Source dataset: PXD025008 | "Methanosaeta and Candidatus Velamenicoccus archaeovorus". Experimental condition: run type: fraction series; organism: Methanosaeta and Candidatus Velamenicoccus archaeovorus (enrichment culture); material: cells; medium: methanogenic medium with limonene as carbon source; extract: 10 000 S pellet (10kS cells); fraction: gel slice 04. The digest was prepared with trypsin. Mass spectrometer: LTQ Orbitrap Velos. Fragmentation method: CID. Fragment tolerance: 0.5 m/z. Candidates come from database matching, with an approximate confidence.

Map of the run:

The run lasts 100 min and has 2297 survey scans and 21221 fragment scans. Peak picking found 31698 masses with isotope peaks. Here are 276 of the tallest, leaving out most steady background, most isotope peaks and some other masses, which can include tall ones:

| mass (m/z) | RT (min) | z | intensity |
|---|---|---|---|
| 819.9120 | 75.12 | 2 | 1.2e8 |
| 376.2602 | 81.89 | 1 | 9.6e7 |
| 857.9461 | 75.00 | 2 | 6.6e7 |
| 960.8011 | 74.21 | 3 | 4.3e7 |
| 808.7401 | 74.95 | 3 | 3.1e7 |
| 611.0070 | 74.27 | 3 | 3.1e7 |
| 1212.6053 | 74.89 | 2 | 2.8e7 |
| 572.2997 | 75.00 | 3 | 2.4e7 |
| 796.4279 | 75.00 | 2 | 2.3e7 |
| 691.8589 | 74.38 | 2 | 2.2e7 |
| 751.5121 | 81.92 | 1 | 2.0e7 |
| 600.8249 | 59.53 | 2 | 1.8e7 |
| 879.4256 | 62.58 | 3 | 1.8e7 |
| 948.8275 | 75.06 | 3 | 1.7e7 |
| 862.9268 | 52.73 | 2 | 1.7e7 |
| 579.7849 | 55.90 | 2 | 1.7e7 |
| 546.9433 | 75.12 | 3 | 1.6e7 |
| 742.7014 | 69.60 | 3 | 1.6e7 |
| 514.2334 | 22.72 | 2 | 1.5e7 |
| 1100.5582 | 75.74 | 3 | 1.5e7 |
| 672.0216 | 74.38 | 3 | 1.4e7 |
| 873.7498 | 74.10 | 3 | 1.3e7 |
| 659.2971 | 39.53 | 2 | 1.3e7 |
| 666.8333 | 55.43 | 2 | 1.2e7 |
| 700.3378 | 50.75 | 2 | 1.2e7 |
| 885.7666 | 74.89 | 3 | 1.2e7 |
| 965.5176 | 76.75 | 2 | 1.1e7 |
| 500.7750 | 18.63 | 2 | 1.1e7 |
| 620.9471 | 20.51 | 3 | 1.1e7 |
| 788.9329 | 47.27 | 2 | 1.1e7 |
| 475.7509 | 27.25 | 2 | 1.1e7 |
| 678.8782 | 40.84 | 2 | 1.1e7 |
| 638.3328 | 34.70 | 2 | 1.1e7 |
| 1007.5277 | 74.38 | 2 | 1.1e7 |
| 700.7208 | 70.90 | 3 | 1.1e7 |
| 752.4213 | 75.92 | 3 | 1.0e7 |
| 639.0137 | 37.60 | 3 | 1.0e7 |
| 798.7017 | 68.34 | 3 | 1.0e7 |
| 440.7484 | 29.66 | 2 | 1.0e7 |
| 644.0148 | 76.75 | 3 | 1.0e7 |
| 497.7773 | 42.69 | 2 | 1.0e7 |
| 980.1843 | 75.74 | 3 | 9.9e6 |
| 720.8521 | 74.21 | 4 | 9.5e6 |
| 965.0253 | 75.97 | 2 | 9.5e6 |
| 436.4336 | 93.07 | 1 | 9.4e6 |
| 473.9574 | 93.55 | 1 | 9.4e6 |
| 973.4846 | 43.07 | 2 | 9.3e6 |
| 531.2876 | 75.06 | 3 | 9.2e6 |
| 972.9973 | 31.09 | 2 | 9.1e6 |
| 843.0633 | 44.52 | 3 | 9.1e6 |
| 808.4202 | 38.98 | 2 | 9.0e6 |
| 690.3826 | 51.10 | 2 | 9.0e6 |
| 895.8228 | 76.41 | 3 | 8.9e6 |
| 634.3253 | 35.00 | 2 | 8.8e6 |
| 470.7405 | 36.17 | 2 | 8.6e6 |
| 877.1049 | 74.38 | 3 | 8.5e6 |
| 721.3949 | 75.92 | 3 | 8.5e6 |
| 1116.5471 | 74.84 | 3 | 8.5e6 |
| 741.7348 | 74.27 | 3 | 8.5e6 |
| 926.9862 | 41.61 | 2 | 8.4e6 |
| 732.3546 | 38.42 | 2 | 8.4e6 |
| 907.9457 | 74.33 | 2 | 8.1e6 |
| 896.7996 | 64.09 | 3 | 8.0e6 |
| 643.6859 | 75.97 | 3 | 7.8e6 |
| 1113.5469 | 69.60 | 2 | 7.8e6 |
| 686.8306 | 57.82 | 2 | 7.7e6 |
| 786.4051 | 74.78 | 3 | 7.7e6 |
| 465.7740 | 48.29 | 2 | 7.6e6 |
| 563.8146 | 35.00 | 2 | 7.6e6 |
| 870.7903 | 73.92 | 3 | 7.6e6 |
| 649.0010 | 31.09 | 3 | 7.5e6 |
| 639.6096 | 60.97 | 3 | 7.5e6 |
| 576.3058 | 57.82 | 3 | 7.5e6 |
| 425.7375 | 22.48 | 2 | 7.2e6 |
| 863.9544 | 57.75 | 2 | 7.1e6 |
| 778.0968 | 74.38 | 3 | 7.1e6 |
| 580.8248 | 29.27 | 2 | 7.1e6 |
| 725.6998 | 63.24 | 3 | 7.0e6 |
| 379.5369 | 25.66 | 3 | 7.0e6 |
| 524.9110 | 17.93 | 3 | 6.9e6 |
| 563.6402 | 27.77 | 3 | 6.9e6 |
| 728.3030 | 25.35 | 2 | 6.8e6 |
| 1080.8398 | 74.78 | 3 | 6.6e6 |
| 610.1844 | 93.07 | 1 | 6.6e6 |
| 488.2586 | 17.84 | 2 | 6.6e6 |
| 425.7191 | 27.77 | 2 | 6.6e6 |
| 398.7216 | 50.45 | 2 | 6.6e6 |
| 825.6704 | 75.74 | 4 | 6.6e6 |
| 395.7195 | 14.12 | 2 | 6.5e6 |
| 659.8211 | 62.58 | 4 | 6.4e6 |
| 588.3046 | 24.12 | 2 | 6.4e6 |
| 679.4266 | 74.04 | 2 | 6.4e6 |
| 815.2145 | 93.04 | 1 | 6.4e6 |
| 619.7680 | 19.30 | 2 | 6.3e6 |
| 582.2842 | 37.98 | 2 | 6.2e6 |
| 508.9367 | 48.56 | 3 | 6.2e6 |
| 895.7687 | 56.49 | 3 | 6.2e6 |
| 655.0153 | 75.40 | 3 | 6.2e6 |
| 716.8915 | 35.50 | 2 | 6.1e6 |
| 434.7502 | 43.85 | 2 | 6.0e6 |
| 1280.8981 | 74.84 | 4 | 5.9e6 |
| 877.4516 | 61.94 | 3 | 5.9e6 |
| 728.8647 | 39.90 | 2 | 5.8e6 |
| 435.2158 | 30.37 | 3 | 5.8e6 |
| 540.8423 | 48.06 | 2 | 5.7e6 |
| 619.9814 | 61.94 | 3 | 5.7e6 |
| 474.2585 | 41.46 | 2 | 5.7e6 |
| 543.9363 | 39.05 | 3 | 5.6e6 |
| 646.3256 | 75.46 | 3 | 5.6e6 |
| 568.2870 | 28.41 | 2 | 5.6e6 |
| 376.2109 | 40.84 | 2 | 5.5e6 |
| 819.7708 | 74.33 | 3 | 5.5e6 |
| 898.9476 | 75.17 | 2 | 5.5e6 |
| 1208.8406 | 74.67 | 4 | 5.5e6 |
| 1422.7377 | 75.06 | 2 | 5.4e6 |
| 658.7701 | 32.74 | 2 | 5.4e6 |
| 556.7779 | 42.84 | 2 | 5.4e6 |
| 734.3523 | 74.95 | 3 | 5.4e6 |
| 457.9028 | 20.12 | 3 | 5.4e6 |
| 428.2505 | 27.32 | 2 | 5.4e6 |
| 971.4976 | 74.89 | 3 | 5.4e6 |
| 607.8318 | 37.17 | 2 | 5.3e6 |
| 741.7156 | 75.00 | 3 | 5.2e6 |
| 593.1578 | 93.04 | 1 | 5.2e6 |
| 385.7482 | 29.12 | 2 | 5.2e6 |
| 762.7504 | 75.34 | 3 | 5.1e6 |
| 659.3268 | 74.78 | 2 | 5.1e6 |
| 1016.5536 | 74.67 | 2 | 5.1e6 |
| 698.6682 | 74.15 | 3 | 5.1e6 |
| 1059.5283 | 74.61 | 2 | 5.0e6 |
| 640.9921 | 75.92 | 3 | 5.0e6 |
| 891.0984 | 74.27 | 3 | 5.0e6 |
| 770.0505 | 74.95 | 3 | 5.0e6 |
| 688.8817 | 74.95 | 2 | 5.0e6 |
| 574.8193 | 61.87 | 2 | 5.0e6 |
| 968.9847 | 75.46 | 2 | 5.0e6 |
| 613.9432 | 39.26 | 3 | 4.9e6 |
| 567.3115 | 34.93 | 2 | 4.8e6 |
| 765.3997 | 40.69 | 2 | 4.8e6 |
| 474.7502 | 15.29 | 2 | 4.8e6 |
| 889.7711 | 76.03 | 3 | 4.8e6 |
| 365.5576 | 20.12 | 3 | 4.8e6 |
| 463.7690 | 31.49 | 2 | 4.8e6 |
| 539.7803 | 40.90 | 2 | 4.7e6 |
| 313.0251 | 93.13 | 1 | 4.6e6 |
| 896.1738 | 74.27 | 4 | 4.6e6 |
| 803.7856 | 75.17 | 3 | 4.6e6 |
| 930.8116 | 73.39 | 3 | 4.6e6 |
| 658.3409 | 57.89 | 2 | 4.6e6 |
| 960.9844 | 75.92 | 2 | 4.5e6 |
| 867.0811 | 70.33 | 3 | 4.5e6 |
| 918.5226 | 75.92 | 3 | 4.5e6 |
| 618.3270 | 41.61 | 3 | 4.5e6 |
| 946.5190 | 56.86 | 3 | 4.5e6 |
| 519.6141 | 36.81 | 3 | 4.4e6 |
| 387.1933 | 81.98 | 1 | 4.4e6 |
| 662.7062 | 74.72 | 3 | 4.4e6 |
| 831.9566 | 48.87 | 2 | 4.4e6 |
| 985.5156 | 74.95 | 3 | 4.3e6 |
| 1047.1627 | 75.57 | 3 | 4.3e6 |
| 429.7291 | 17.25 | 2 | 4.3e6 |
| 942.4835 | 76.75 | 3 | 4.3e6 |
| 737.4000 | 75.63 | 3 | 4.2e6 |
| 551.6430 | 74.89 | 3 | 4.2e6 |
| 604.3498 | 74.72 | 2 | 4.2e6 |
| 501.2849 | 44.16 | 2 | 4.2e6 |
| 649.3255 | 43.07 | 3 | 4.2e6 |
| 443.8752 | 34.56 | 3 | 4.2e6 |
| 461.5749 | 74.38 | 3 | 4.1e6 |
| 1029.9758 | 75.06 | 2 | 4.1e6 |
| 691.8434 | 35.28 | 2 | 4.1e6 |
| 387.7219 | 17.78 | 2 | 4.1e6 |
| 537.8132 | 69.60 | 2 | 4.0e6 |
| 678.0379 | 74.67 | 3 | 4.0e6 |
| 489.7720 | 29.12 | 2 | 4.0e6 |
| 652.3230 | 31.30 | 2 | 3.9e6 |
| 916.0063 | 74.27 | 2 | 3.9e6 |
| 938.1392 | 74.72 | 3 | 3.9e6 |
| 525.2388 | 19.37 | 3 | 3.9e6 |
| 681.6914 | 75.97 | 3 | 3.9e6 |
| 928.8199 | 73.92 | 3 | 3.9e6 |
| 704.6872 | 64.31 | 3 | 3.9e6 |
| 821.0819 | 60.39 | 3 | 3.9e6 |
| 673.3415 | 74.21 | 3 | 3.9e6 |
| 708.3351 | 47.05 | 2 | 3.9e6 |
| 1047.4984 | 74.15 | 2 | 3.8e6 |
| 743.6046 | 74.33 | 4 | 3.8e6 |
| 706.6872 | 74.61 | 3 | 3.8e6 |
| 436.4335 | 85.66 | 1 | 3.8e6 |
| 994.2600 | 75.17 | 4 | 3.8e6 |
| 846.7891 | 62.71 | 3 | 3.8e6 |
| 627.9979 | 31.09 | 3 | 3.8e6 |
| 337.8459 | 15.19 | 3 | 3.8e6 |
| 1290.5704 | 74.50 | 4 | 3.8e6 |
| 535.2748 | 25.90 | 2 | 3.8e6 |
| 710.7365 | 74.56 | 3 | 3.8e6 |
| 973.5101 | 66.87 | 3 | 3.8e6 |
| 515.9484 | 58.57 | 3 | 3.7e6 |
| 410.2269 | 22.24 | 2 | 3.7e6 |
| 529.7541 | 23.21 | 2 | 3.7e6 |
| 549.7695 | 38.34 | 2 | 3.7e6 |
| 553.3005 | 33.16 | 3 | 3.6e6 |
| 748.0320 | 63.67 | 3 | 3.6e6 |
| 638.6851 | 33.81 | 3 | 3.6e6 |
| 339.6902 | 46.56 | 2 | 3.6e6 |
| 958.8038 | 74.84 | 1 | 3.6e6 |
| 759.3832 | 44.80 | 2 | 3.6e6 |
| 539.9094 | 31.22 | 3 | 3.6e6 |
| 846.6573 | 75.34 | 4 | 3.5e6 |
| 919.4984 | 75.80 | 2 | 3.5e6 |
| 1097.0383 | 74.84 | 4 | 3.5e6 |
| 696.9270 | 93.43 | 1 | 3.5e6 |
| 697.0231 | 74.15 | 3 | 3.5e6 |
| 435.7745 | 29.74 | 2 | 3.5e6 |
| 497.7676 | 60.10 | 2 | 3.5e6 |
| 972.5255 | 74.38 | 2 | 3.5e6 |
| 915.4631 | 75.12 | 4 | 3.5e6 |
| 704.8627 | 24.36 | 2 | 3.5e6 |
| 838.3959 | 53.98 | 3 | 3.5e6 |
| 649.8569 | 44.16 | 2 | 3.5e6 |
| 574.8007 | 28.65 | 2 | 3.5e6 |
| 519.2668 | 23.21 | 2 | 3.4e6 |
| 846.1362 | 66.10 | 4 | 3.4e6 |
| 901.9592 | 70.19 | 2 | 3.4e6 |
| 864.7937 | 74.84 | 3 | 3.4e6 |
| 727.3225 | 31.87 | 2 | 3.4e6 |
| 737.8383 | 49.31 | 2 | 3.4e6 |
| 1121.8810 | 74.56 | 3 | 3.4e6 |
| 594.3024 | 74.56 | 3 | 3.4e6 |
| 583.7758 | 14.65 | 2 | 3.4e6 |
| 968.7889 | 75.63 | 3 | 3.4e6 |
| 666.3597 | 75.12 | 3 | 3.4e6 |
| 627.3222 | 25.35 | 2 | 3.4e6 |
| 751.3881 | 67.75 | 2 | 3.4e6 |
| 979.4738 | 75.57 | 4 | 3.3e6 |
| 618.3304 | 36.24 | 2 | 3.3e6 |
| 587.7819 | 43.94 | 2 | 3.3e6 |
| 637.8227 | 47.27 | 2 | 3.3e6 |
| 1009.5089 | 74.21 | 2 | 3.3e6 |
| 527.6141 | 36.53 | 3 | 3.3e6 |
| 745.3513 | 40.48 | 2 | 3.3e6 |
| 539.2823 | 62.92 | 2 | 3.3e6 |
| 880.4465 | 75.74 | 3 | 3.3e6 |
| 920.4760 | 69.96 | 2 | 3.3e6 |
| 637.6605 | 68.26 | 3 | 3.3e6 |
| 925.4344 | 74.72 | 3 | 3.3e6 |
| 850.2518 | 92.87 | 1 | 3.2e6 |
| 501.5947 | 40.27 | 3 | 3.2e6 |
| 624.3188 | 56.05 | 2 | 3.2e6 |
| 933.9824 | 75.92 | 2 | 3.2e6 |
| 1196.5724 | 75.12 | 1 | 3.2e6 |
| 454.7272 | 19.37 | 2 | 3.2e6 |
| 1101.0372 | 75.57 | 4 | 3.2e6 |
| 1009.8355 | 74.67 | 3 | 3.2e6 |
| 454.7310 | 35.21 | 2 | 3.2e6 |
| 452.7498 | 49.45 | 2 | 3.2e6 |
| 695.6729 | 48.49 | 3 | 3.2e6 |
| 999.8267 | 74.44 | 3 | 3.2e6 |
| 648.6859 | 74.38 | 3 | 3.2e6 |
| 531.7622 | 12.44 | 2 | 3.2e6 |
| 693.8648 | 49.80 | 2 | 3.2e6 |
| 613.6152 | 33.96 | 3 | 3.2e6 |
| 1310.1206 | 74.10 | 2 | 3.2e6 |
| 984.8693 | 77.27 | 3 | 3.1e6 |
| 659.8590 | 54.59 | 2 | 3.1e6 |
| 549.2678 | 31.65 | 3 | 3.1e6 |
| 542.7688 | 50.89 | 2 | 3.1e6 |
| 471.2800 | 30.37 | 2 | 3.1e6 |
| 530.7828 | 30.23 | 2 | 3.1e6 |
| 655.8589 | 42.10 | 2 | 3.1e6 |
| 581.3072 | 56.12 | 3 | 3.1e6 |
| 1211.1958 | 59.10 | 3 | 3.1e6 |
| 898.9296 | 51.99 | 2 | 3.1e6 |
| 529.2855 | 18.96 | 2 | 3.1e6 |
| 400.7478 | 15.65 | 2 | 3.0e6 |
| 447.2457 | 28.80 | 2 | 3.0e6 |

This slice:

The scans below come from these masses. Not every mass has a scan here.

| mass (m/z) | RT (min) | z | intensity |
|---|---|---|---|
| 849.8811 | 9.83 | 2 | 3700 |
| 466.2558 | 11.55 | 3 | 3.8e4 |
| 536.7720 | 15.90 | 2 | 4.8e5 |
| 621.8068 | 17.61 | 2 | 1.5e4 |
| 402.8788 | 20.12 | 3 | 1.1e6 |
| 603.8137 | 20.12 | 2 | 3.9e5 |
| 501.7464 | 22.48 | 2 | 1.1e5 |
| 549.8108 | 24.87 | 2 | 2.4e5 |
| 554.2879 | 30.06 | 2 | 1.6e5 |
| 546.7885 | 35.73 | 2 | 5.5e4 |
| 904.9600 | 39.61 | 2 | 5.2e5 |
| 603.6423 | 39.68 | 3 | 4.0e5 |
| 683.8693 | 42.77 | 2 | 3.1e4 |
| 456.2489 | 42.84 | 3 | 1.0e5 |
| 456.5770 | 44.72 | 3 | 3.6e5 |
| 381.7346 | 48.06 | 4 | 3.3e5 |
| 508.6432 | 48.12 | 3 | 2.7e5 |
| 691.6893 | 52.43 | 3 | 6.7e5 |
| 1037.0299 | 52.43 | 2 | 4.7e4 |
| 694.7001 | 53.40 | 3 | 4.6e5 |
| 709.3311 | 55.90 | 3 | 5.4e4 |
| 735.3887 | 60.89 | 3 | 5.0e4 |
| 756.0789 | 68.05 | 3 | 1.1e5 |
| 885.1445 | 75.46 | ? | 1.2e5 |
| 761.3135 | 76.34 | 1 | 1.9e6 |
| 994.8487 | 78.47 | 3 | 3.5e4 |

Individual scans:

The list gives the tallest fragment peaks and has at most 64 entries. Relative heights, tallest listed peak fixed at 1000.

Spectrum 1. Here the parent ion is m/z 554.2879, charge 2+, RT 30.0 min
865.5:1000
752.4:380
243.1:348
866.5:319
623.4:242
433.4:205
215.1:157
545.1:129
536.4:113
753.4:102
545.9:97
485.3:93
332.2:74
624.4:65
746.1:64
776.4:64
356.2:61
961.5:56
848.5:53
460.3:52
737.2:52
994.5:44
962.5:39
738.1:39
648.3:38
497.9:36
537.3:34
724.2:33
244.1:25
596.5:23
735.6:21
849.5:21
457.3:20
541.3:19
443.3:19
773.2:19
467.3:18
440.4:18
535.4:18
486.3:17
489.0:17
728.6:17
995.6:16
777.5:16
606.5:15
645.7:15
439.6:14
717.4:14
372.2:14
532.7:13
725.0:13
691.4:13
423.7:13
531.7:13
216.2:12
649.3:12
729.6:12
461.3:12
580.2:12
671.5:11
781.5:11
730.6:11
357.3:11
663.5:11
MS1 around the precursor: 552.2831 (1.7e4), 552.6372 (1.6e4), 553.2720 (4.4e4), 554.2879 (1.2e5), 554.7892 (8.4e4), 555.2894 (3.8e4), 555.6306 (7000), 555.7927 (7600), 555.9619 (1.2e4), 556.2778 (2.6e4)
Peaks accounted for: y3 +GQK at 332.2, y4 +Q at 460.3, y5 +Y at 623.4, y6 +E at 752.4, y7 +I at 865.5, y7^2 at 433.4, y8 +E at 994.5, y8^2 at 497.9, b2 +LE at 243.1, b3 +I at 356.2, b4 +E at 485.3, b5 +Y at 648.3, b6 +Q at 776.4, b8 +GQ at 961.5, y7-NH3 at 848.5, a2 at 215.1, parent-H2O^2 at 545.1, b3 iso1 at 357.3, y4 iso1 at 461.3, b4 iso1 at 486.3, y5 iso1 at 624.4, b5 iso1 at 649.3, y6 iso1 at 753.4, b6 iso1 at 777.5, y7-NH3 iso1 at 849.5, y7 iso1 at 866.5, b8 iso1 at 962.5, y8 iso1 at 995.6
What it could be:
  LEIEYQGQK 99%

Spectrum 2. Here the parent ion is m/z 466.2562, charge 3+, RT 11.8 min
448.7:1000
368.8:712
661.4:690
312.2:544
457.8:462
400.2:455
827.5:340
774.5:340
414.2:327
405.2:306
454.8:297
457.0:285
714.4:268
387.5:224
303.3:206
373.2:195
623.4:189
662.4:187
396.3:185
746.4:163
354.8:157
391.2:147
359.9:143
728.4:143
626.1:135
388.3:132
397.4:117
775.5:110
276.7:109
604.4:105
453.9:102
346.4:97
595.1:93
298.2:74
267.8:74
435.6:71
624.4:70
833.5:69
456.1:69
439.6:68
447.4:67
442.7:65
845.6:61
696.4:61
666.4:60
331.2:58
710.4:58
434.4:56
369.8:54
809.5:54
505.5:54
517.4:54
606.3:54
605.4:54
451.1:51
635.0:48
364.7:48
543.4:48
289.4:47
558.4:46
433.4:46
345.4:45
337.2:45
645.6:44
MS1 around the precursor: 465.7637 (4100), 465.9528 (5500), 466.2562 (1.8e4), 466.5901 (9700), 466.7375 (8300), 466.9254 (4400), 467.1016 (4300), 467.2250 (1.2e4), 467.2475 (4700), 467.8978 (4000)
Peaks accounted for: y4 at 517.4, y5 +S at 604.4, y6 +G at 661.4, y7 +I at 774.5, y8 +A at 845.6, y11^3 +HNT at 400.2, y12^2 +A at 635.0, b3 +KAH at 337.2, b5^2 +NT at 276.7, b6 +A at 623.4, b6^2 at 312.2, b7^2 +I at 368.8, b10^2 +GSE at 505.5, b7-H2O^2 at 359.9, b12^2 or y12-H2O^2 at 626.1, b6 iso1 at 624.4, y6 iso1 at 662.4, y7 iso1 at 775.5
What it could be:
  KAHNTAIGSEIQK 99%

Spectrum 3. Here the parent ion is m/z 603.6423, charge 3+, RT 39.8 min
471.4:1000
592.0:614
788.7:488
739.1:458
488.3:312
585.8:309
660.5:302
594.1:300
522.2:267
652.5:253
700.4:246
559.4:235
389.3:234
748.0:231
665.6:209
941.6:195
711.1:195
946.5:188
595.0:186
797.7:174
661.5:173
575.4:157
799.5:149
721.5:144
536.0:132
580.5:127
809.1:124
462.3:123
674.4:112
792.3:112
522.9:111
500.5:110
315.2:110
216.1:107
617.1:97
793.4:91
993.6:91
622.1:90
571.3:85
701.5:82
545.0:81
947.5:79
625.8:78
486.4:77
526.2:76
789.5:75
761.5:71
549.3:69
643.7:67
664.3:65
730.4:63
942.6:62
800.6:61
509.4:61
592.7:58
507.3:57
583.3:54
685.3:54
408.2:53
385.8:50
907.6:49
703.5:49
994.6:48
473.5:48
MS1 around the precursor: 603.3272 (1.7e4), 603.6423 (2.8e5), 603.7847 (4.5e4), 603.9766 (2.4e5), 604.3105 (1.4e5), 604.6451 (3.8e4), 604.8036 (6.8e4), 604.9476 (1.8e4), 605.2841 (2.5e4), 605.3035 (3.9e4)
Peaks accounted for: y3 +TIR at 389.3, y4 +V at 488.3, y5 +A at 559.4, y6 +T at 660.5, y7 +Q at 788.7, y9^2 +DN at 509.4, y10^2 +A at 545.0, y11^2 +A at 580.5, y13^2 +ST at 674.4, y14^2 +F at 748.0, y15^2 +V at 797.7, b2 +SQ at 216.1, b3 +V at 315.2, b4 +F at 462.3, b5 +S at 549.3, b7 +TA at 721.5, b8 +A at 792.3, b9 +D at 907.6, b11^2 +NQ at 575.4, b12^2 +T at 625.8, b14^2 +AV at 711.1, b15^2 +T at 761.5, y4-NH3 at 471.4, y9-H2O^2 at 500.5, y13-H2O^2 at 665.6, y14-H2O^2 at 739.1, b7-H2O at 703.5, b12-H2O^2 at 617.1, b13-H2O^2 at 652.5, b16-H2O^2 at 809.1, y7 iso1 at 789.5
What it could be:
  SQVFSTAADNQTAVTIR 99%

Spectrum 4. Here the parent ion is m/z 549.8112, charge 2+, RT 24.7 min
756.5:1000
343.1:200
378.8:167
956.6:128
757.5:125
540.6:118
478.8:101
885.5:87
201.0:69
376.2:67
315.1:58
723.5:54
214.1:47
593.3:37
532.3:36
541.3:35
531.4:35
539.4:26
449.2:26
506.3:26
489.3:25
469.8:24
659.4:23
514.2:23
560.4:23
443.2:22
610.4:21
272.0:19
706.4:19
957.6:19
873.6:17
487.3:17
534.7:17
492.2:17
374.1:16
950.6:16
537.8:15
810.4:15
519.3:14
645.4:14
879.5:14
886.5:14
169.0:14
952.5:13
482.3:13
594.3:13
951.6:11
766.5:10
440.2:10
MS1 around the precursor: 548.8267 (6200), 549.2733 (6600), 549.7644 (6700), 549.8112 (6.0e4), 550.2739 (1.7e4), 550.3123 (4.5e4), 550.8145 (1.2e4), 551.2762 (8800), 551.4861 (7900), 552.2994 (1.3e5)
Peaks accounted for: y4 at 376.2, y5 +L at 489.3, y6 +A at 560.4, y7 +V at 659.4, y8 +P at 756.5, y8^2 at 378.8, y9 +E at 885.5, y9^2 at 443.2, y10 +A at 956.6, y10^2 at 478.8, b3 +AAA at 214.1, b4 +E at 343.1, b6 +PV at 539.4, b7 +A at 610.4, b8 +L at 723.5, b9 +S at 810.4, b11 +AA at 952.5, y10-H2O^2 at 469.8, b7-NH3 at 593.3, a4 at 315.1, parent-H2O^2 at 540.6, b7-NH3 iso1 at 594.3, y8 iso1 at 757.5, y9 iso1 at 886.5, y10 iso1 at 957.6
What it could be:
  AAAEPVALSAAK 99%

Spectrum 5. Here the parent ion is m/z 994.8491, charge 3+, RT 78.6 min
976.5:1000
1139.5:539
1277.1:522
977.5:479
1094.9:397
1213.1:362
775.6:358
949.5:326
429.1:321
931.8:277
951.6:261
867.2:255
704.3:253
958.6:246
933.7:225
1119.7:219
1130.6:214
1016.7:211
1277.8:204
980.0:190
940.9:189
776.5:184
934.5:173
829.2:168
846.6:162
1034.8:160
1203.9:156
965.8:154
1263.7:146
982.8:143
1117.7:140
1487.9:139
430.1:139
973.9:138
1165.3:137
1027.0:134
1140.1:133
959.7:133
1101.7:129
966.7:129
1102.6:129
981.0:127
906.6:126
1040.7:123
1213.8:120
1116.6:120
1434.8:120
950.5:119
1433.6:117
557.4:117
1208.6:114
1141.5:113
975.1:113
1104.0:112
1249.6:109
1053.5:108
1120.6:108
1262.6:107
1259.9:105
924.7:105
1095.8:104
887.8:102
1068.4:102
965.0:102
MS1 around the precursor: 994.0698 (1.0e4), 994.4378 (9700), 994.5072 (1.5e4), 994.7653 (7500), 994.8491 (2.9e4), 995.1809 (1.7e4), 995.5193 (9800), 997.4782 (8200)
Peaks accounted for: none made
What it could be: no reliable match

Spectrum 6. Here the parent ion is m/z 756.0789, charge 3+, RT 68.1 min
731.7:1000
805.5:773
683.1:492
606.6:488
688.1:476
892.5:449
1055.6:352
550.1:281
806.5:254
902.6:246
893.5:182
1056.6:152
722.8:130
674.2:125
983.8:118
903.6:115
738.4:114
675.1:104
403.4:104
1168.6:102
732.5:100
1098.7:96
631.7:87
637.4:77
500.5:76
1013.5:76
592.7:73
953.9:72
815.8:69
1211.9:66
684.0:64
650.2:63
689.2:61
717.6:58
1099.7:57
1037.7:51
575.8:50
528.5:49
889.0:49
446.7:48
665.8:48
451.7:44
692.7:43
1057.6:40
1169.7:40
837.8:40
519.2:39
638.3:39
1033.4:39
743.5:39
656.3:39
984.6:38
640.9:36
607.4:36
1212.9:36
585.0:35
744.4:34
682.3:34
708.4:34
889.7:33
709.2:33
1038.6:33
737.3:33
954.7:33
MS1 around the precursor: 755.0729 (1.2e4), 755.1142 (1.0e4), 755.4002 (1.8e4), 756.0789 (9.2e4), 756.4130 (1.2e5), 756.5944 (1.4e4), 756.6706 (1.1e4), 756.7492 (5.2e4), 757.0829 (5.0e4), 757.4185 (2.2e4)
Peaks accounted for: y5 at 637.4, y6 +A at 708.4, y7 +P at 805.5, y7^2 at 403.4, y8 +S at 892.5, y8^2 at 446.7, y9 +Y at 1055.6, y10 +L at 1168.6, y10^2 at 585.0, y12^2 +PV at 683.1, b8 at 902.6, b10 +PV at 1098.7, b10^2 at 550.1, b11 +L at 1211.9, b11^2 at 606.6, b12^2 +Y at 688.1, b13^2 +S at 731.7, b16^2 +PAF at 889.0, b13-H2O^2 at 722.8, y5 iso1 at 638.3, y7 iso1 at 806.5, y8 iso1 at 893.5, b8 iso1 at 903.6, y9 iso1 at 1056.6, b10 iso1 at 1099.7, y10 iso1 at 1169.7, b11 iso1 at 1212.9
What it could be:
  IQVTHLPIPVLYSPAFEGER 99%

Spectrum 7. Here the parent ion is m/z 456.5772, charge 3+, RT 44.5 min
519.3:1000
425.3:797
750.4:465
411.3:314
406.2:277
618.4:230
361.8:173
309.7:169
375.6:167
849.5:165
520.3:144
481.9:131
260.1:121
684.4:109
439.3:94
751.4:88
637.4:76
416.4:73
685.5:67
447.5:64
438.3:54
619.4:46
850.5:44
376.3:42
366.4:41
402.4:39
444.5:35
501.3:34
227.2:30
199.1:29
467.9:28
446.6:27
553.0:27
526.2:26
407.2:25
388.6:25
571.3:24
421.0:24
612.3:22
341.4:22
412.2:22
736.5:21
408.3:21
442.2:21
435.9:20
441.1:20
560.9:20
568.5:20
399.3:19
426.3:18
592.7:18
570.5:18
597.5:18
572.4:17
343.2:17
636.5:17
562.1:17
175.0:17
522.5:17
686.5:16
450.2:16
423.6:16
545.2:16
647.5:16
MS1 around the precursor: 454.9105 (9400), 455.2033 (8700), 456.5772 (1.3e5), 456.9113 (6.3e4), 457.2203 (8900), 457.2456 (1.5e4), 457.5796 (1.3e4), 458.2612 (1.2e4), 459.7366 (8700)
Peaks accounted for: y4 at 406.2, y5 +I at 519.3, y5^2 at 260.1, y6 +V at 618.4, y6^2 at 309.7, b6 at 637.4, b7 +I at 750.4, b7^2 at 375.6, b8 +V at 849.5, b8^2 at 425.3, b9^2 +I at 481.9, y5-H2O at 501.3, y4 iso1 at 407.2, y5 iso1 at 520.3, b7 iso1 at 751.4, b8 iso1 at 850.5
What it could be:
  DIHGVDIVIN[Deamidated]GSK 90%

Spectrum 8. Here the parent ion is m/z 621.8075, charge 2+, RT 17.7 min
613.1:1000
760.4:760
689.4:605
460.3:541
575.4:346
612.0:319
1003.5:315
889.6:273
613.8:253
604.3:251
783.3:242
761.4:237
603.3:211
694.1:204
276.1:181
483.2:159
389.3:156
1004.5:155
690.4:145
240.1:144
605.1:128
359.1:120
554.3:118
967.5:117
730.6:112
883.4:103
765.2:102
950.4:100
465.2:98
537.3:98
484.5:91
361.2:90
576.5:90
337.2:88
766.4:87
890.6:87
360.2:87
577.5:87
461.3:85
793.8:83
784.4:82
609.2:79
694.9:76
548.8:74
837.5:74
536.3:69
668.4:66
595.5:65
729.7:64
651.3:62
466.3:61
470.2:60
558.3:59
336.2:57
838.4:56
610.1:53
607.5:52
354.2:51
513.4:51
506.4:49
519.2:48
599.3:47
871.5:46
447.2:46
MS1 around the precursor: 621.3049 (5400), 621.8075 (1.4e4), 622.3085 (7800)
Peaks accounted for: y2 +TR at 276.1, y3 +I at 389.3, y4 +A at 460.3, y5 +D at 575.4, y6 +N at 689.4, y7 +A at 760.4, y8 +E at 889.6, y9 +N at 1003.5, b2 +[Gln->pyro-Glu]-QK at 240.1, b3 +N at 354.2, b4 +E at 483.2, b5 +A at 554.3, b6 +N at 668.4, b7 +D at 783.3, b9 +AI at 967.5, y5-NH3 at 558.3, y8-H2O at 871.5, b3-H2O at 336.2, b3-NH3 at 337.2, b4-H2O at 465.2, b5-H2O at 536.3, b5-NH3 at 537.3, b6-NH3 at 651.3, b8-NH3 at 837.5, b9-NH3 at 950.4, parent-H2O^2 at 613.1, y4 iso1 at 461.3, y5 iso1 at 576.5, y6 iso1 at 690.4, y7 iso1 at 761.4, b7 iso1 at 784.4, y8 iso1 at 890.6, y9 iso1 at 1004.5
What it could be:
  [Gln->pyro-Glu]-QKNEANDAITR 99%

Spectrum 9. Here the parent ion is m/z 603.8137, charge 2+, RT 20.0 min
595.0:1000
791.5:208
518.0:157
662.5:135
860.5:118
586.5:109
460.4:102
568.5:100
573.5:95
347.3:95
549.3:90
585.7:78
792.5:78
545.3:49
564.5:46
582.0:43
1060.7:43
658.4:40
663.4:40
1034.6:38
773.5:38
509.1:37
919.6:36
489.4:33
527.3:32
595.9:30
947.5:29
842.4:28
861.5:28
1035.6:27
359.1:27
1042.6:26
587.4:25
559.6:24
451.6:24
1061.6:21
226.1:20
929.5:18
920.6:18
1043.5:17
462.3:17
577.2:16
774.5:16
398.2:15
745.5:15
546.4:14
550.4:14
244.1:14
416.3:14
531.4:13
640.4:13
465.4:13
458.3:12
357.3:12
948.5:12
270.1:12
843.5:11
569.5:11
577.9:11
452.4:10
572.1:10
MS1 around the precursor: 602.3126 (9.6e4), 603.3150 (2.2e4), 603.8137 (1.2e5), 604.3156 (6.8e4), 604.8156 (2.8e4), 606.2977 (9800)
Peaks accounted for: y3 +SIK at 347.3, y4 +D at 462.3, y5 +S at 549.3, y6 +L at 662.5, y7 +E at 791.5, y8 +K at 919.6, y8^2 at 460.4, y9 +D at 1034.6, y9^2 at 518.0, y10^2 +T at 568.5, b5 at 545.3, b6 +L at 658.4, b7 +S at 745.5, b8 +D at 860.5, b9 +S at 947.5, b10 +I at 1060.7, y7-H2O at 773.5, b5-H2O at 527.3, b8-H2O at 842.4, b10-H2O at 1042.6, parent-H2O^2 at 595.0, b5 iso1 at 546.4, y5 iso1 at 550.4, y6 iso1 at 663.4, y7 iso1 at 792.5, b8 iso1 at 861.5, y8 iso1 at 920.6, b9 iso1 at 948.5, y9 iso1 at 1035.6, b10 iso1 at 1061.6
What it could be:
  ATDKELSDSIK 99%

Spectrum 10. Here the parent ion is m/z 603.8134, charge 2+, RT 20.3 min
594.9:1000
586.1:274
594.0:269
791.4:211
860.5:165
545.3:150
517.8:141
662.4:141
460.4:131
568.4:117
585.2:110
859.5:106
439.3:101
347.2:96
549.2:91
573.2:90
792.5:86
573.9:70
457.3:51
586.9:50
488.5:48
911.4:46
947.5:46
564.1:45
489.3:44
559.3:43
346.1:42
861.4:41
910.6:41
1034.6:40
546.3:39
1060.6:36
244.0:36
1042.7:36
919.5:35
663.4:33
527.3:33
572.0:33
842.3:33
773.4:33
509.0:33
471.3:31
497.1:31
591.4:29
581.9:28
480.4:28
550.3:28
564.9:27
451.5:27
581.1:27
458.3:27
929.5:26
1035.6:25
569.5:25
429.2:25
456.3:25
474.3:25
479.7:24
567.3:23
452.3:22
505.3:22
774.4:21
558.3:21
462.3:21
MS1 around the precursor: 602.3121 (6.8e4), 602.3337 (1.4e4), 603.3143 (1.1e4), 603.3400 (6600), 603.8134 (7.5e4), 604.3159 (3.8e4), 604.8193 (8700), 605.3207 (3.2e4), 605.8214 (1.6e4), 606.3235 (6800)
The same precursor as scan 9 and at about the same time. The peaks in common include scan 9's y4, y5, y6, y7, y8^2, y9, y9^2 and y10^2.
Peaks accounted for: y3 +SIK at 347.2, y4 +D at 462.3, y5 +S at 549.2, y6 +L at 662.4, y7 +E at 791.4, y8^2 +K at 460.4, y9 +D at 1034.6, y9^2 at 517.8, y10^2 +T at 568.4, b5 at 545.3, b8 +LSD at 860.5, b9 +S at 947.5, b10 +I at 1060.6, y7-H2O at 773.4, b5-H2O at 527.3, b8-H2O at 842.3, b9-H2O at 929.5, parent-H2O^2 at 594.9, b5 iso1 at 546.3, y5 iso1 at 550.3, y6 iso1 at 663.4, y7 iso1 at 792.5, b8 iso1 at 861.4, y9 iso1 at 1035.6
What it could be:
  ATDKELSDSIK 99%

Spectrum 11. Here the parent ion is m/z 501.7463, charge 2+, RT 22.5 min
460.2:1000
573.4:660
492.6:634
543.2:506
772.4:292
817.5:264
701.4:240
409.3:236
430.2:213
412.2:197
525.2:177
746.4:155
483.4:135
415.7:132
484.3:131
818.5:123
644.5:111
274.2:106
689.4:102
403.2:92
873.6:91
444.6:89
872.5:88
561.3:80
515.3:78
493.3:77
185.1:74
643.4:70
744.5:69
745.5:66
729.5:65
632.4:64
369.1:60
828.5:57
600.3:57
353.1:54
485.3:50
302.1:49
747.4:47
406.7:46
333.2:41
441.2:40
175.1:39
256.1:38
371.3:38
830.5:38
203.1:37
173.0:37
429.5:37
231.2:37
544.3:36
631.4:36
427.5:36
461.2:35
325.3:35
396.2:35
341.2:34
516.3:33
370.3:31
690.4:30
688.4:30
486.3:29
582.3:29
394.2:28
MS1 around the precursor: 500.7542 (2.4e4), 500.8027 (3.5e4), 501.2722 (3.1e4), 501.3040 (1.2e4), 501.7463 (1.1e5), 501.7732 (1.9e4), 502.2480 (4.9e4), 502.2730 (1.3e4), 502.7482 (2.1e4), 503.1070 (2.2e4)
Peaks accounted for: y1 +R at 175.1, y2 +V at 274.2, y3 +E at 403.2, y4 +G at 460.2, y5 +I at 573.4, y6 +A at 644.5, y7 +G at 701.4, y8 +E at 830.5, y8^2 at 415.7, b2 +GD at 173.0, b3 +E at 302.1, b5 +GA at 430.2, b6 +I at 543.2, b7 +G at 600.3, b8 +E at 729.5, b9 +V at 828.5, b4-H2O at 341.2, b5-H2O at 412.2, b6-H2O at 525.2, b7-H2O at 582.3, a6 at 515.3, parent-H2O^2 at 492.6, y4 iso1 at 461.2, b6 iso1 at 544.3
What it could be:
  GDEGAIGEVR 99%

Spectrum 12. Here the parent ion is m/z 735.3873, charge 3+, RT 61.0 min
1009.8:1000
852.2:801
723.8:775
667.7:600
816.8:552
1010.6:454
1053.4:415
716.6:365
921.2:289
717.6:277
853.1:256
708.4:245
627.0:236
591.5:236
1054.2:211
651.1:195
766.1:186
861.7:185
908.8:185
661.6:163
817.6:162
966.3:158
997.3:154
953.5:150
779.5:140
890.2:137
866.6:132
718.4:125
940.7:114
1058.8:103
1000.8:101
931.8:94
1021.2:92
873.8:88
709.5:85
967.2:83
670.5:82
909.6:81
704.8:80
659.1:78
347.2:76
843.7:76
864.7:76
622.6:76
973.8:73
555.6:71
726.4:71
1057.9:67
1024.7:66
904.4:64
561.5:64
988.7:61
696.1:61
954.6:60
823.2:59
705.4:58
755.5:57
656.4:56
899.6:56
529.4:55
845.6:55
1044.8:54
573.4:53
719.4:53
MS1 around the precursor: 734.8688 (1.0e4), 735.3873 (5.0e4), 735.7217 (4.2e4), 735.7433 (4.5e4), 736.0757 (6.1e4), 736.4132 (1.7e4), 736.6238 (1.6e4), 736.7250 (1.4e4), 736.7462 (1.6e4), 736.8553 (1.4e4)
Peaks accounted for: y7 at 873.8, y9^2 +SP at 529.4, y11^2 +SV at 622.6, y12^2 +G at 651.1, y13^2 +M at 716.6, y14^2 +V at 766.1, y15^2 +T at 816.8, y16^2 +A at 852.2, y17^2 +L at 908.8, y18^2 +D at 966.3, y19^2 +S at 1009.8, y20^2 +S at 1053.4, b6 at 573.4, b9 +TVM at 904.4, y8-NH3 at 953.5, b7-H2O at 656.4, y8-NH3 iso1 at 954.6
What it could be:
  VSSDLATVMGSVSPIQEIKDK 99%

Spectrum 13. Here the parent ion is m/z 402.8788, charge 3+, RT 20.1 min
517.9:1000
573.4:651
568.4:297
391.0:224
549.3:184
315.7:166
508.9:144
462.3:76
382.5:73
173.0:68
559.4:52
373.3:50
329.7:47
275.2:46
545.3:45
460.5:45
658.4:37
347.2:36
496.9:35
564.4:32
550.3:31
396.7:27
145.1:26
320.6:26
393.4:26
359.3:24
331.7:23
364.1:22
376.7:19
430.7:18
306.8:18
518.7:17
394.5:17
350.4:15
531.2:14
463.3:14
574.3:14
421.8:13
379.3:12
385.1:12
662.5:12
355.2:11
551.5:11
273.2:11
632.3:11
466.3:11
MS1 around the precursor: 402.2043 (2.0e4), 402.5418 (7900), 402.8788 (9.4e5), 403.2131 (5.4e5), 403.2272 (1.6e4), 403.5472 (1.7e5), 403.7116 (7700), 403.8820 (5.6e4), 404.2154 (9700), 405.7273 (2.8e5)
The same neutral mass as scan 9, at another charge and at about the same time. Shared peaks include scan 9's b5, b6, y3, y4, y5, y8^2, y9^2 and y10^2.
Peaks accounted for: y3 +SIK at 347.2, y4 +D at 462.3, y5 +S at 549.3, y5^2 at 275.2, y6^2 +L at 331.7, y8^2 +KE at 460.5, y9^2 +D at 517.9, y10^2 +T at 568.4, b2 +AT at 173.0, b5 +DKE at 545.3, b6 +L at 658.4, b6^2 at 329.7, y9-H2O^2 at 508.9, a2 at 145.1, y4 iso1 at 463.3, y5 iso1 at 550.3
What it could be:
  ATDKELSDSIK 99%

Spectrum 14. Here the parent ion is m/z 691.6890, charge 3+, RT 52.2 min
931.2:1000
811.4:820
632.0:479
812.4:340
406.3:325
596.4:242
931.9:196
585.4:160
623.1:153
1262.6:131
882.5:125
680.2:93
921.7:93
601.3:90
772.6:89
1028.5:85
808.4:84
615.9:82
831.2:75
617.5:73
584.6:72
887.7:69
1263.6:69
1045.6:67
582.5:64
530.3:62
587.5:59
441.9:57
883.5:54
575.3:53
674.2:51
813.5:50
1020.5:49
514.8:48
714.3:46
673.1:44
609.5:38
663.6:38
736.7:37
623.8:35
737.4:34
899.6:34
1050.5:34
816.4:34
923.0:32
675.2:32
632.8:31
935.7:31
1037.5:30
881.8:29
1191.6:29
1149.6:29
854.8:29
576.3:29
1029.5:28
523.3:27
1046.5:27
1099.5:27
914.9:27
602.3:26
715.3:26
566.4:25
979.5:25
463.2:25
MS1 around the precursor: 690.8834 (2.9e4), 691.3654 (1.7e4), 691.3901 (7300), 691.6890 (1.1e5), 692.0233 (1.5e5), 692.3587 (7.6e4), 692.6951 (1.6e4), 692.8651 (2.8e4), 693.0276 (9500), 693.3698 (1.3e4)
Peaks accounted for: y4 at 530.3, y5 +A at 601.3, y6 +L at 714.3, y7 +P at 811.4, y7^2 at 406.3, y8 +A at 882.5, y9 +Y at 1045.6, y9^2 at 523.3, y16^2 at 931.2, b8 at 899.6, b9 +E at 1028.5, b10 +Y at 1191.6, b10^2 at 596.4, b11 +A at 1262.6, b11^2 at 632.0, b12^2 +P at 680.2, b14^2 +LA at 772.6, b11-H2O^2 at 623.1, y5 iso1 at 602.3, y6 iso1 at 715.3, y7 iso1 at 812.4, y8 iso1 at 883.5, b9 iso1 at 1029.5, y9 iso1 at 1046.5, b11 iso1 at 1263.6
What it could be:
  VISLDKNEEYAPLAYYGK 99%

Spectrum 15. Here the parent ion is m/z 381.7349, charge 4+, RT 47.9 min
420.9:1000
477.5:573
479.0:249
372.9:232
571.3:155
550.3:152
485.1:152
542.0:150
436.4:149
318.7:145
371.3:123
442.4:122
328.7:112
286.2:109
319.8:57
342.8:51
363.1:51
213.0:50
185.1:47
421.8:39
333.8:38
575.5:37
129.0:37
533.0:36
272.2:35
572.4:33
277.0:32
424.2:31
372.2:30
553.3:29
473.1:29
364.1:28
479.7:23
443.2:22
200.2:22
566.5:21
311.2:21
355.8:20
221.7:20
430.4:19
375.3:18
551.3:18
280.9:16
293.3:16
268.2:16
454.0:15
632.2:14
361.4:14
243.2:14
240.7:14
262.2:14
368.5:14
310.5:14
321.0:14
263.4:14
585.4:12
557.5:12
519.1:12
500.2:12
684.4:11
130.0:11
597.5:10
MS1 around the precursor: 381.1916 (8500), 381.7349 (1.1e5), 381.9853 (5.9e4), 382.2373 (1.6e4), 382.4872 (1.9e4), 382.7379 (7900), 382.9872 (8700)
Peaks accounted for: y6^2 at 371.3, y7^2 +V at 420.9, y8^2 +L at 477.5, y8^3 at 318.7, y9^2 +E at 542.0, y12^3 +KLE at 485.1, b2 +AK at 200.2, b4 +LE at 442.4, b5 +E at 571.3, b5^2 at 286.2, b6^2 +L at 342.8, b10^2 at 575.5, b4-H2O at 424.2, b5-H2O at 553.3, b5 iso1 at 572.4
What it could be:
  AKLEELVRPIIDK 99%

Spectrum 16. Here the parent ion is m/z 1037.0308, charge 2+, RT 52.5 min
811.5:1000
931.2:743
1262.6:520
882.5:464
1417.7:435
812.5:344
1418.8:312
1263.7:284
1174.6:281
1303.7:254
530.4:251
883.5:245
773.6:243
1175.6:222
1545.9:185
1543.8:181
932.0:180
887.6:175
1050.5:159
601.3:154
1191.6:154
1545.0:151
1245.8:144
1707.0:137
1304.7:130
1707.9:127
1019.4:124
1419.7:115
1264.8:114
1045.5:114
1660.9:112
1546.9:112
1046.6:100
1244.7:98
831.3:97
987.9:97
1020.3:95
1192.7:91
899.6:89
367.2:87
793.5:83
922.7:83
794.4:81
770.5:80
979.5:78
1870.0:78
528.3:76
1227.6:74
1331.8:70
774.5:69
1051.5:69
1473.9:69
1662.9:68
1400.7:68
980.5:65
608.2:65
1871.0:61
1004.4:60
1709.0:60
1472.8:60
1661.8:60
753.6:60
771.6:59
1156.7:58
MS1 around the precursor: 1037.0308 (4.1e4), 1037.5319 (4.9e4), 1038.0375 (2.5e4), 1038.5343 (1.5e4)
The same neutral mass as scan 14, in a different charge state and at about the same time. Recurring here: that scan's b10, b11, y4, y5, y7, y8, y9 and y16^2.
Peaks accounted for: y3 +YGK at 367.2, y4 +Y at 530.4, y5 +A at 601.3, y7 +PL at 811.5, y8 +A at 882.5, y9 +Y at 1045.5, y10 +E at 1174.6, y11 +E at 1303.7, y12 +N at 1417.7, y13 +K at 1545.9, y13^2 at 773.6, y14 +D at 1660.9, y14^2 at 831.3, y15^2 +L at 887.6, y16^2 +S at 931.2, y17^2 +I at 987.9, b5 at 528.3, b7 +KN at 770.5, b8 +E at 899.6, b10 +EY at 1191.6, b11 +A at 1262.6, b13 +PL at 1472.8, b14 +A at 1543.8, b15 +Y at 1707.0, b16 +Y at 1870.0, y7-H2O at 793.5, y10-H2O at 1156.7, y12-NH3 at 1400.7, b7-NH3 at 753.6, b11-H2O at 1244.7, a12 at 1331.8, y7 iso1 at 812.5, y8 iso1 at 883.5, y10 iso1 at 1175.6, b10 iso1 at 1192.7, b11 iso1 at 1263.7, y11 iso1 at 1304.7, y12 iso1 at 1418.8, b13 iso1 at 1473.9, b14 iso1 at 1545.0, y13 iso1 at 1546.9, y14 iso1 at 1661.8, b15 iso1 at 1707.9, b16 iso1 at 1871.0
What it could be:
  VISLDKNEEYAPLAYYGK 99%

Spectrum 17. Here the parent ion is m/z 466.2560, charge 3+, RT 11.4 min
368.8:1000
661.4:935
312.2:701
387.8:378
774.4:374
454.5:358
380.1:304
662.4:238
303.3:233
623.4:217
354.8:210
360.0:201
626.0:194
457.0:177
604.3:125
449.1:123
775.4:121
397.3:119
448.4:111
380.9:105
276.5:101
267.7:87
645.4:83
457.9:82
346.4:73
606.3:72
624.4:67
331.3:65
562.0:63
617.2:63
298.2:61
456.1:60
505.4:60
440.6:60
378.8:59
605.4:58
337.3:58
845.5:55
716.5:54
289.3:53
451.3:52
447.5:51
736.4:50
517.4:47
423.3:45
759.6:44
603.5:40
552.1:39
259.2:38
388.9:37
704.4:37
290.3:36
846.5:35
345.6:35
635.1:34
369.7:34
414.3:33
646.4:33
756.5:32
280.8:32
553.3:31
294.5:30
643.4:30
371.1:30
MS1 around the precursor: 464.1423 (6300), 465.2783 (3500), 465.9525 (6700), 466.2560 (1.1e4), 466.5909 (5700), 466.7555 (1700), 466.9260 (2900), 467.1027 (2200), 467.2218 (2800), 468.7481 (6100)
The same precursor as scan 2 and at about the same time. Shared peaks include scan 2's b6^2, b7^2, b10^2, y4, y5, y6, y7 and y8.
Peaks accounted for: y4 at 517.4, y5 +S at 604.3, y6 +G at 661.4, y7 +I at 774.4, y7^2 at 387.8, y8 +A at 845.5, b4 at 451.3, b6 +TA at 623.4, b6^2 at 312.2, b7 +I at 736.4, b7^2 at 368.8, b8^2 +G at 397.3, b10^2 +SE at 505.4, b7-H2O^2 at 360.0, b12^2 or y12-H2O^2 at 626.0, y5 iso1 at 605.4, b6 iso1 at 624.4, y6 iso1 at 662.4, y7 iso1 at 775.4, y8 iso1 at 846.5
What it could be:
  KAHNTAIGSEIQK 99%

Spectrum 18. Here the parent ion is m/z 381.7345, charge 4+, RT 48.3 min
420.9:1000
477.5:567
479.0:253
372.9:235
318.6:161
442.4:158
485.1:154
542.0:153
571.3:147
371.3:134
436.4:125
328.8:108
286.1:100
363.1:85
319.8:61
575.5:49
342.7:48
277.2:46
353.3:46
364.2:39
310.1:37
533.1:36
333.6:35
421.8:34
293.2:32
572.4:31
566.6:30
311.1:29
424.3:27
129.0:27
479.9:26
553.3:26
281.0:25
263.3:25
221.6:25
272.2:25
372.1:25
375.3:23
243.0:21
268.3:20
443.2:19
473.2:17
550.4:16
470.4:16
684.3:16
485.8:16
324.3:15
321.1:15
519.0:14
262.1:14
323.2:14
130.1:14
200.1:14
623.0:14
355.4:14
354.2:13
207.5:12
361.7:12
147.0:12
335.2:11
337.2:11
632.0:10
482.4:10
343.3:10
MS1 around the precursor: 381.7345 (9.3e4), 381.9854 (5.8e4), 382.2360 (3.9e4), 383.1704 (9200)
Same precursor as scan 15 and at about the same time. Recurring here: scan 15's b6^2, b10^2, y6^2, y7^2, y8^2, y8^3, y9^2 and y12^3.
Peaks accounted for: y3 +IDK at 375.3, y6^2 +RPI at 371.3, y7^2 +V at 420.9, y8^2 +L at 477.5, y8^3 at 318.6, y9^2 +E at 542.0, y12^3 +KLE at 485.1, b5 at 571.3, b5^2 at 286.1, b6^2 +L at 342.7, b10^2 at 575.5, b4-H2O at 424.3, b5-H2O at 553.3, b4 or y11^3 at 442.4, b5 iso1 at 572.4
What it could be:
  AKLEELVRPIIDK 99%

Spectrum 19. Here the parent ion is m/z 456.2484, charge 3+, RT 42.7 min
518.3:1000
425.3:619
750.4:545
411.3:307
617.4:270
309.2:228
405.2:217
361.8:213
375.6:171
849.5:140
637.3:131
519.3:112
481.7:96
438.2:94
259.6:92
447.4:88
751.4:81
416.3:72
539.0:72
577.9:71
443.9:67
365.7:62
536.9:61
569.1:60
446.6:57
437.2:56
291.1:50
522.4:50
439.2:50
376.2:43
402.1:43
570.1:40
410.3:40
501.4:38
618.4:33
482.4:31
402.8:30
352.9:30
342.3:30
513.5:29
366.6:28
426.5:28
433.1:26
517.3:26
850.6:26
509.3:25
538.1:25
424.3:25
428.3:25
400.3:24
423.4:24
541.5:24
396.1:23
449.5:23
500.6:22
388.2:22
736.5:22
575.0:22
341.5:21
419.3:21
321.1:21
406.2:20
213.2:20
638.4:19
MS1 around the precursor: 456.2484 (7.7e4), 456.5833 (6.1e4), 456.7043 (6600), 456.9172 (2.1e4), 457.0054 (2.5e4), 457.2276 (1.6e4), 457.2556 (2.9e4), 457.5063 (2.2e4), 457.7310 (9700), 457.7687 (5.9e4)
Against scan 7, this peptide measures about 0.99 Da lighter. Recurring here: that scan's b6, b7, b7^2, b8, b8^2, b9^2 and y5^2.
Peaks accounted for: y3 +GSK at 291.1, y4 +N at 405.2, y5 +I at 518.3, y5^2 at 259.6, y6 +V at 617.4, y6^2 at 309.2, y7^2 +I at 365.7, b6 at 637.3, b7 +I at 750.4, b7^2 at 375.6, b8 +V at 849.5, b8^2 at 425.3, b9^2 +I at 481.7, y4 iso1 at 406.2, y5 iso1 at 519.3, y6 iso1 at 618.4, b6 iso1 at 638.4, b7 iso1 at 751.4, b8 iso1 at 850.6
What it could be:
  DIHGVDIVINGSK 99%

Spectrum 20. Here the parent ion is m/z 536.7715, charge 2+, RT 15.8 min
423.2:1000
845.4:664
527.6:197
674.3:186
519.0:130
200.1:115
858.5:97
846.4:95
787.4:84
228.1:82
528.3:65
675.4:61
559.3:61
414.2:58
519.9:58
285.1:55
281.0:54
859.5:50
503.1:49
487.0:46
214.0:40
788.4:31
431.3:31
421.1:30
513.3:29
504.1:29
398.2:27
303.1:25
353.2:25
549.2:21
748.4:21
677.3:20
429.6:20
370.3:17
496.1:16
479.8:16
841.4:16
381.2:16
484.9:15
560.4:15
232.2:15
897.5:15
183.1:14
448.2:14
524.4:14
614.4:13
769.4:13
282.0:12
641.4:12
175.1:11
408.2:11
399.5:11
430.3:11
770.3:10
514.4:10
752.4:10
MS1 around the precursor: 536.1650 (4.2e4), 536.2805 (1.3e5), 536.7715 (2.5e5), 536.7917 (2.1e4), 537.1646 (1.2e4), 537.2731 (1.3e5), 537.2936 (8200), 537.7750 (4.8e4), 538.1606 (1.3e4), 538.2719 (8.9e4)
Peaks accounted for: y5 at 549.2, y6 +Q at 677.3, y7 +A at 748.4, y8 +P at 845.4, y8^2 at 423.2, b2 +NL at 228.1, y2-H2O at 214.0, y4-NH3 at 431.3, a2 at 200.1, parent-H2O^2 at 527.6, y8 iso1 at 846.4
What it could be:
  NLPAQTTDGR 99%

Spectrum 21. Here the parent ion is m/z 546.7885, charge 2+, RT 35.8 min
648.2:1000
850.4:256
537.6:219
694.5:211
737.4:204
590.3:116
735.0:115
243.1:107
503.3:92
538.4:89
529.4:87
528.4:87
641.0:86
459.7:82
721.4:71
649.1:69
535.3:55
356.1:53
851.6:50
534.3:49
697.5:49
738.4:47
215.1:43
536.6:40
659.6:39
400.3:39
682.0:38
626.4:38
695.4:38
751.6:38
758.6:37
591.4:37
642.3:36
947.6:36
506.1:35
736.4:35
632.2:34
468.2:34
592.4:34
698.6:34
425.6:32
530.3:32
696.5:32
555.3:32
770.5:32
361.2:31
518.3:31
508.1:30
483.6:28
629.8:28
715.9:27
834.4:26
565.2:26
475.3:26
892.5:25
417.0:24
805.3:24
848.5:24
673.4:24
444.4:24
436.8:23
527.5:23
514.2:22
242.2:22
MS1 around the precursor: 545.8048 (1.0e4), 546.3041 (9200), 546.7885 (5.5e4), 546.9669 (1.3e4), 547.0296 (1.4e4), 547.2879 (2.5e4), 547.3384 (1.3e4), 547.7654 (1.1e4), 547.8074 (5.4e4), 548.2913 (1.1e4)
Peaks accounted for: y7 at 737.4, y8 +I at 850.4, b2 +LE at 243.1, a2 at 215.1, a4 at 475.3, b4 or y5 at 503.3, y6 or b5 at 590.3, parent-H2O^2 at 537.6, y7 iso1 at 738.4, y8 iso1 at 851.6
What it could be:
  LEIFSGNANK 45%

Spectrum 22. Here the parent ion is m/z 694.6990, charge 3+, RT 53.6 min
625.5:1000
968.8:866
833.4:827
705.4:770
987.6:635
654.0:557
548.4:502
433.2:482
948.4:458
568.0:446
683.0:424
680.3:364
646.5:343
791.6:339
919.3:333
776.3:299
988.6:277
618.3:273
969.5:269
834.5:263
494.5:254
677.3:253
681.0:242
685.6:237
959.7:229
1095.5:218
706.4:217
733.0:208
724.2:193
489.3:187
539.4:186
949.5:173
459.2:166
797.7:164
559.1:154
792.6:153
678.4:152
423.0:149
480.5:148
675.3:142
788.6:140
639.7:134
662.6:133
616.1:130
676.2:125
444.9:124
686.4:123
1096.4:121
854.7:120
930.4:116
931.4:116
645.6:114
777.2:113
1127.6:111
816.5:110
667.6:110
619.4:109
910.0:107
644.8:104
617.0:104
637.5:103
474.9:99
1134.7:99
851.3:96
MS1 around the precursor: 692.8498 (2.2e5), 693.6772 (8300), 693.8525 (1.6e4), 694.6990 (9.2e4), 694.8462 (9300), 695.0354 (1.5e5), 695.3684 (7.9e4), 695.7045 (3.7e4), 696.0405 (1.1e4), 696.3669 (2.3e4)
Peaks accounted for: y4 at 489.3, y5 +E at 618.3, y6 +S at 705.4, y7 +A at 776.3, y8 +G at 833.4, y9 +D at 948.4, y9^2 at 474.9, y10 +F at 1095.5, y10^2 at 548.4, y12^2 +PV at 646.5, b8 at 791.6, b9^2 +P at 444.9, b10 +V at 987.6, b10^2 at 494.5, b11 +F at 1134.7, b11^2 at 568.0, b12^2 +D at 625.5, b13^2 +G at 654.0, b15^2 +AS at 733.0, b16^2 +E at 797.7, b17^2 +N at 854.7, b18^2 +E at 919.3, b19^2 +V at 968.8, b16-H2O^2 at 788.6, y6 iso1 at 706.4, y7 iso1 at 777.2, b8 iso1 at 792.6, y8 iso1 at 834.5, y9 iso1 at 949.5, b10 iso1 at 988.6, y10 iso1 at 1096.4
What it could be:
  VLGLHVATPVFDGASENEVK 99%

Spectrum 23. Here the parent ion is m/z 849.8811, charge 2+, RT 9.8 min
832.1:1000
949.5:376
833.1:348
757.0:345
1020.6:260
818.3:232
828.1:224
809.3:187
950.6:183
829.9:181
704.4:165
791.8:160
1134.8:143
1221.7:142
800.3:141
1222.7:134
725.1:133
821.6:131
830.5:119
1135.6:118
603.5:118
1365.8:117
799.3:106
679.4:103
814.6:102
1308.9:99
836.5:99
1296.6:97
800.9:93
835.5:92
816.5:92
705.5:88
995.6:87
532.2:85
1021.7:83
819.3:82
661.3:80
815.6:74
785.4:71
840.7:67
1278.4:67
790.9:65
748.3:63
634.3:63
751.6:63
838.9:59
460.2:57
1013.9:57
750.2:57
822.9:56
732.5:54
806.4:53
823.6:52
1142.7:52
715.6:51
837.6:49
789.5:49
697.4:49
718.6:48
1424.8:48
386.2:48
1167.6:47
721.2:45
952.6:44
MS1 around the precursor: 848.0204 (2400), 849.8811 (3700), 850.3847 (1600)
Peaks accounted for: y5 at 603.5, y6 +T at 704.4, y9 +TGS at 949.5, y10 +A at 1020.6, y11 +N at 1134.8, y12 +S at 1221.7, y13 +S at 1308.9, y14 +G at 1365.8, y15^2 +M[Oxidation] at 757.0, b7 at 679.4, b11 at 995.6, b13 +TA at 1167.6, b14 +E at 1296.6, b15 +Q at 1424.8, y3-NH3 at 386.2, y8-H2O at 830.5, b5-H2O at 460.2, b7-H2O at 661.3, b8-H2O at 732.5, y6 iso1 at 705.5, y9 iso1 at 950.6, y10 iso1 at 1021.7, y11 iso1 at 1135.6, y12 iso1 at 1222.7
What it could be:
  VSM[Oxidation]GSSNATGSTAEQQK 99%

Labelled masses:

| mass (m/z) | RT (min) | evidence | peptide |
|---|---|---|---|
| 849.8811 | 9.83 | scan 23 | VSM[Oxidation]GSSNATGSTAEQQK |
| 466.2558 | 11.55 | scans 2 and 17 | KAHNTAIGSEIQK |
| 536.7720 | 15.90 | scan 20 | NLPAQTTDGR |
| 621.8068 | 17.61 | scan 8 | [Gln->pyro-Glu]-QKNEANDAITR |
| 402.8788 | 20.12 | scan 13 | ATDKELSDSIK |
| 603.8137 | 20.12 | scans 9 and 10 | ATDKELSDSIK |
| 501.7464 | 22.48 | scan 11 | GDEGAIGEVR |
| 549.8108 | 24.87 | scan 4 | AAAEPVALSAAK |
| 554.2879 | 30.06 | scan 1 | LEIEYQGQK |
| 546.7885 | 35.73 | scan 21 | LEIFSGNANK (only a guess) |
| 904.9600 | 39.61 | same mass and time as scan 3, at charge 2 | SQVFSTAADNQTAVTIR |
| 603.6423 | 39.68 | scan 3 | SQVFSTAADNQTAVTIR |
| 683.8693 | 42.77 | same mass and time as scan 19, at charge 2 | DIHGVDIVINGSK |
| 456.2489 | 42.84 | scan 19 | DIHGVDIVINGSK |
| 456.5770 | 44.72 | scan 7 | DIHGVDIVIN[Deamidated]GSK |
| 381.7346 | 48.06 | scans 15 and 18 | AKLEELVRPIIDK |
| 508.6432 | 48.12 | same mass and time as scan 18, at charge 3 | AKLEELVRPIIDK |
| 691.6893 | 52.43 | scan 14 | VISLDKNEEYAPLAYYGK |
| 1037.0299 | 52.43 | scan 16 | VISLDKNEEYAPLAYYGK |
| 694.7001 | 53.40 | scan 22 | VLGLHVATPVFDGASENEVK |
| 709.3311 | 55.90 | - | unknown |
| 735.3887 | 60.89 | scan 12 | VSSDLATVMGSVSPIQEIKDK |
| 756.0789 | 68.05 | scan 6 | IQVTHLPIPVLYSPAFEGER |
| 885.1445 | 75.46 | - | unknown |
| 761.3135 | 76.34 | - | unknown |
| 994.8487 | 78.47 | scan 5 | unknown |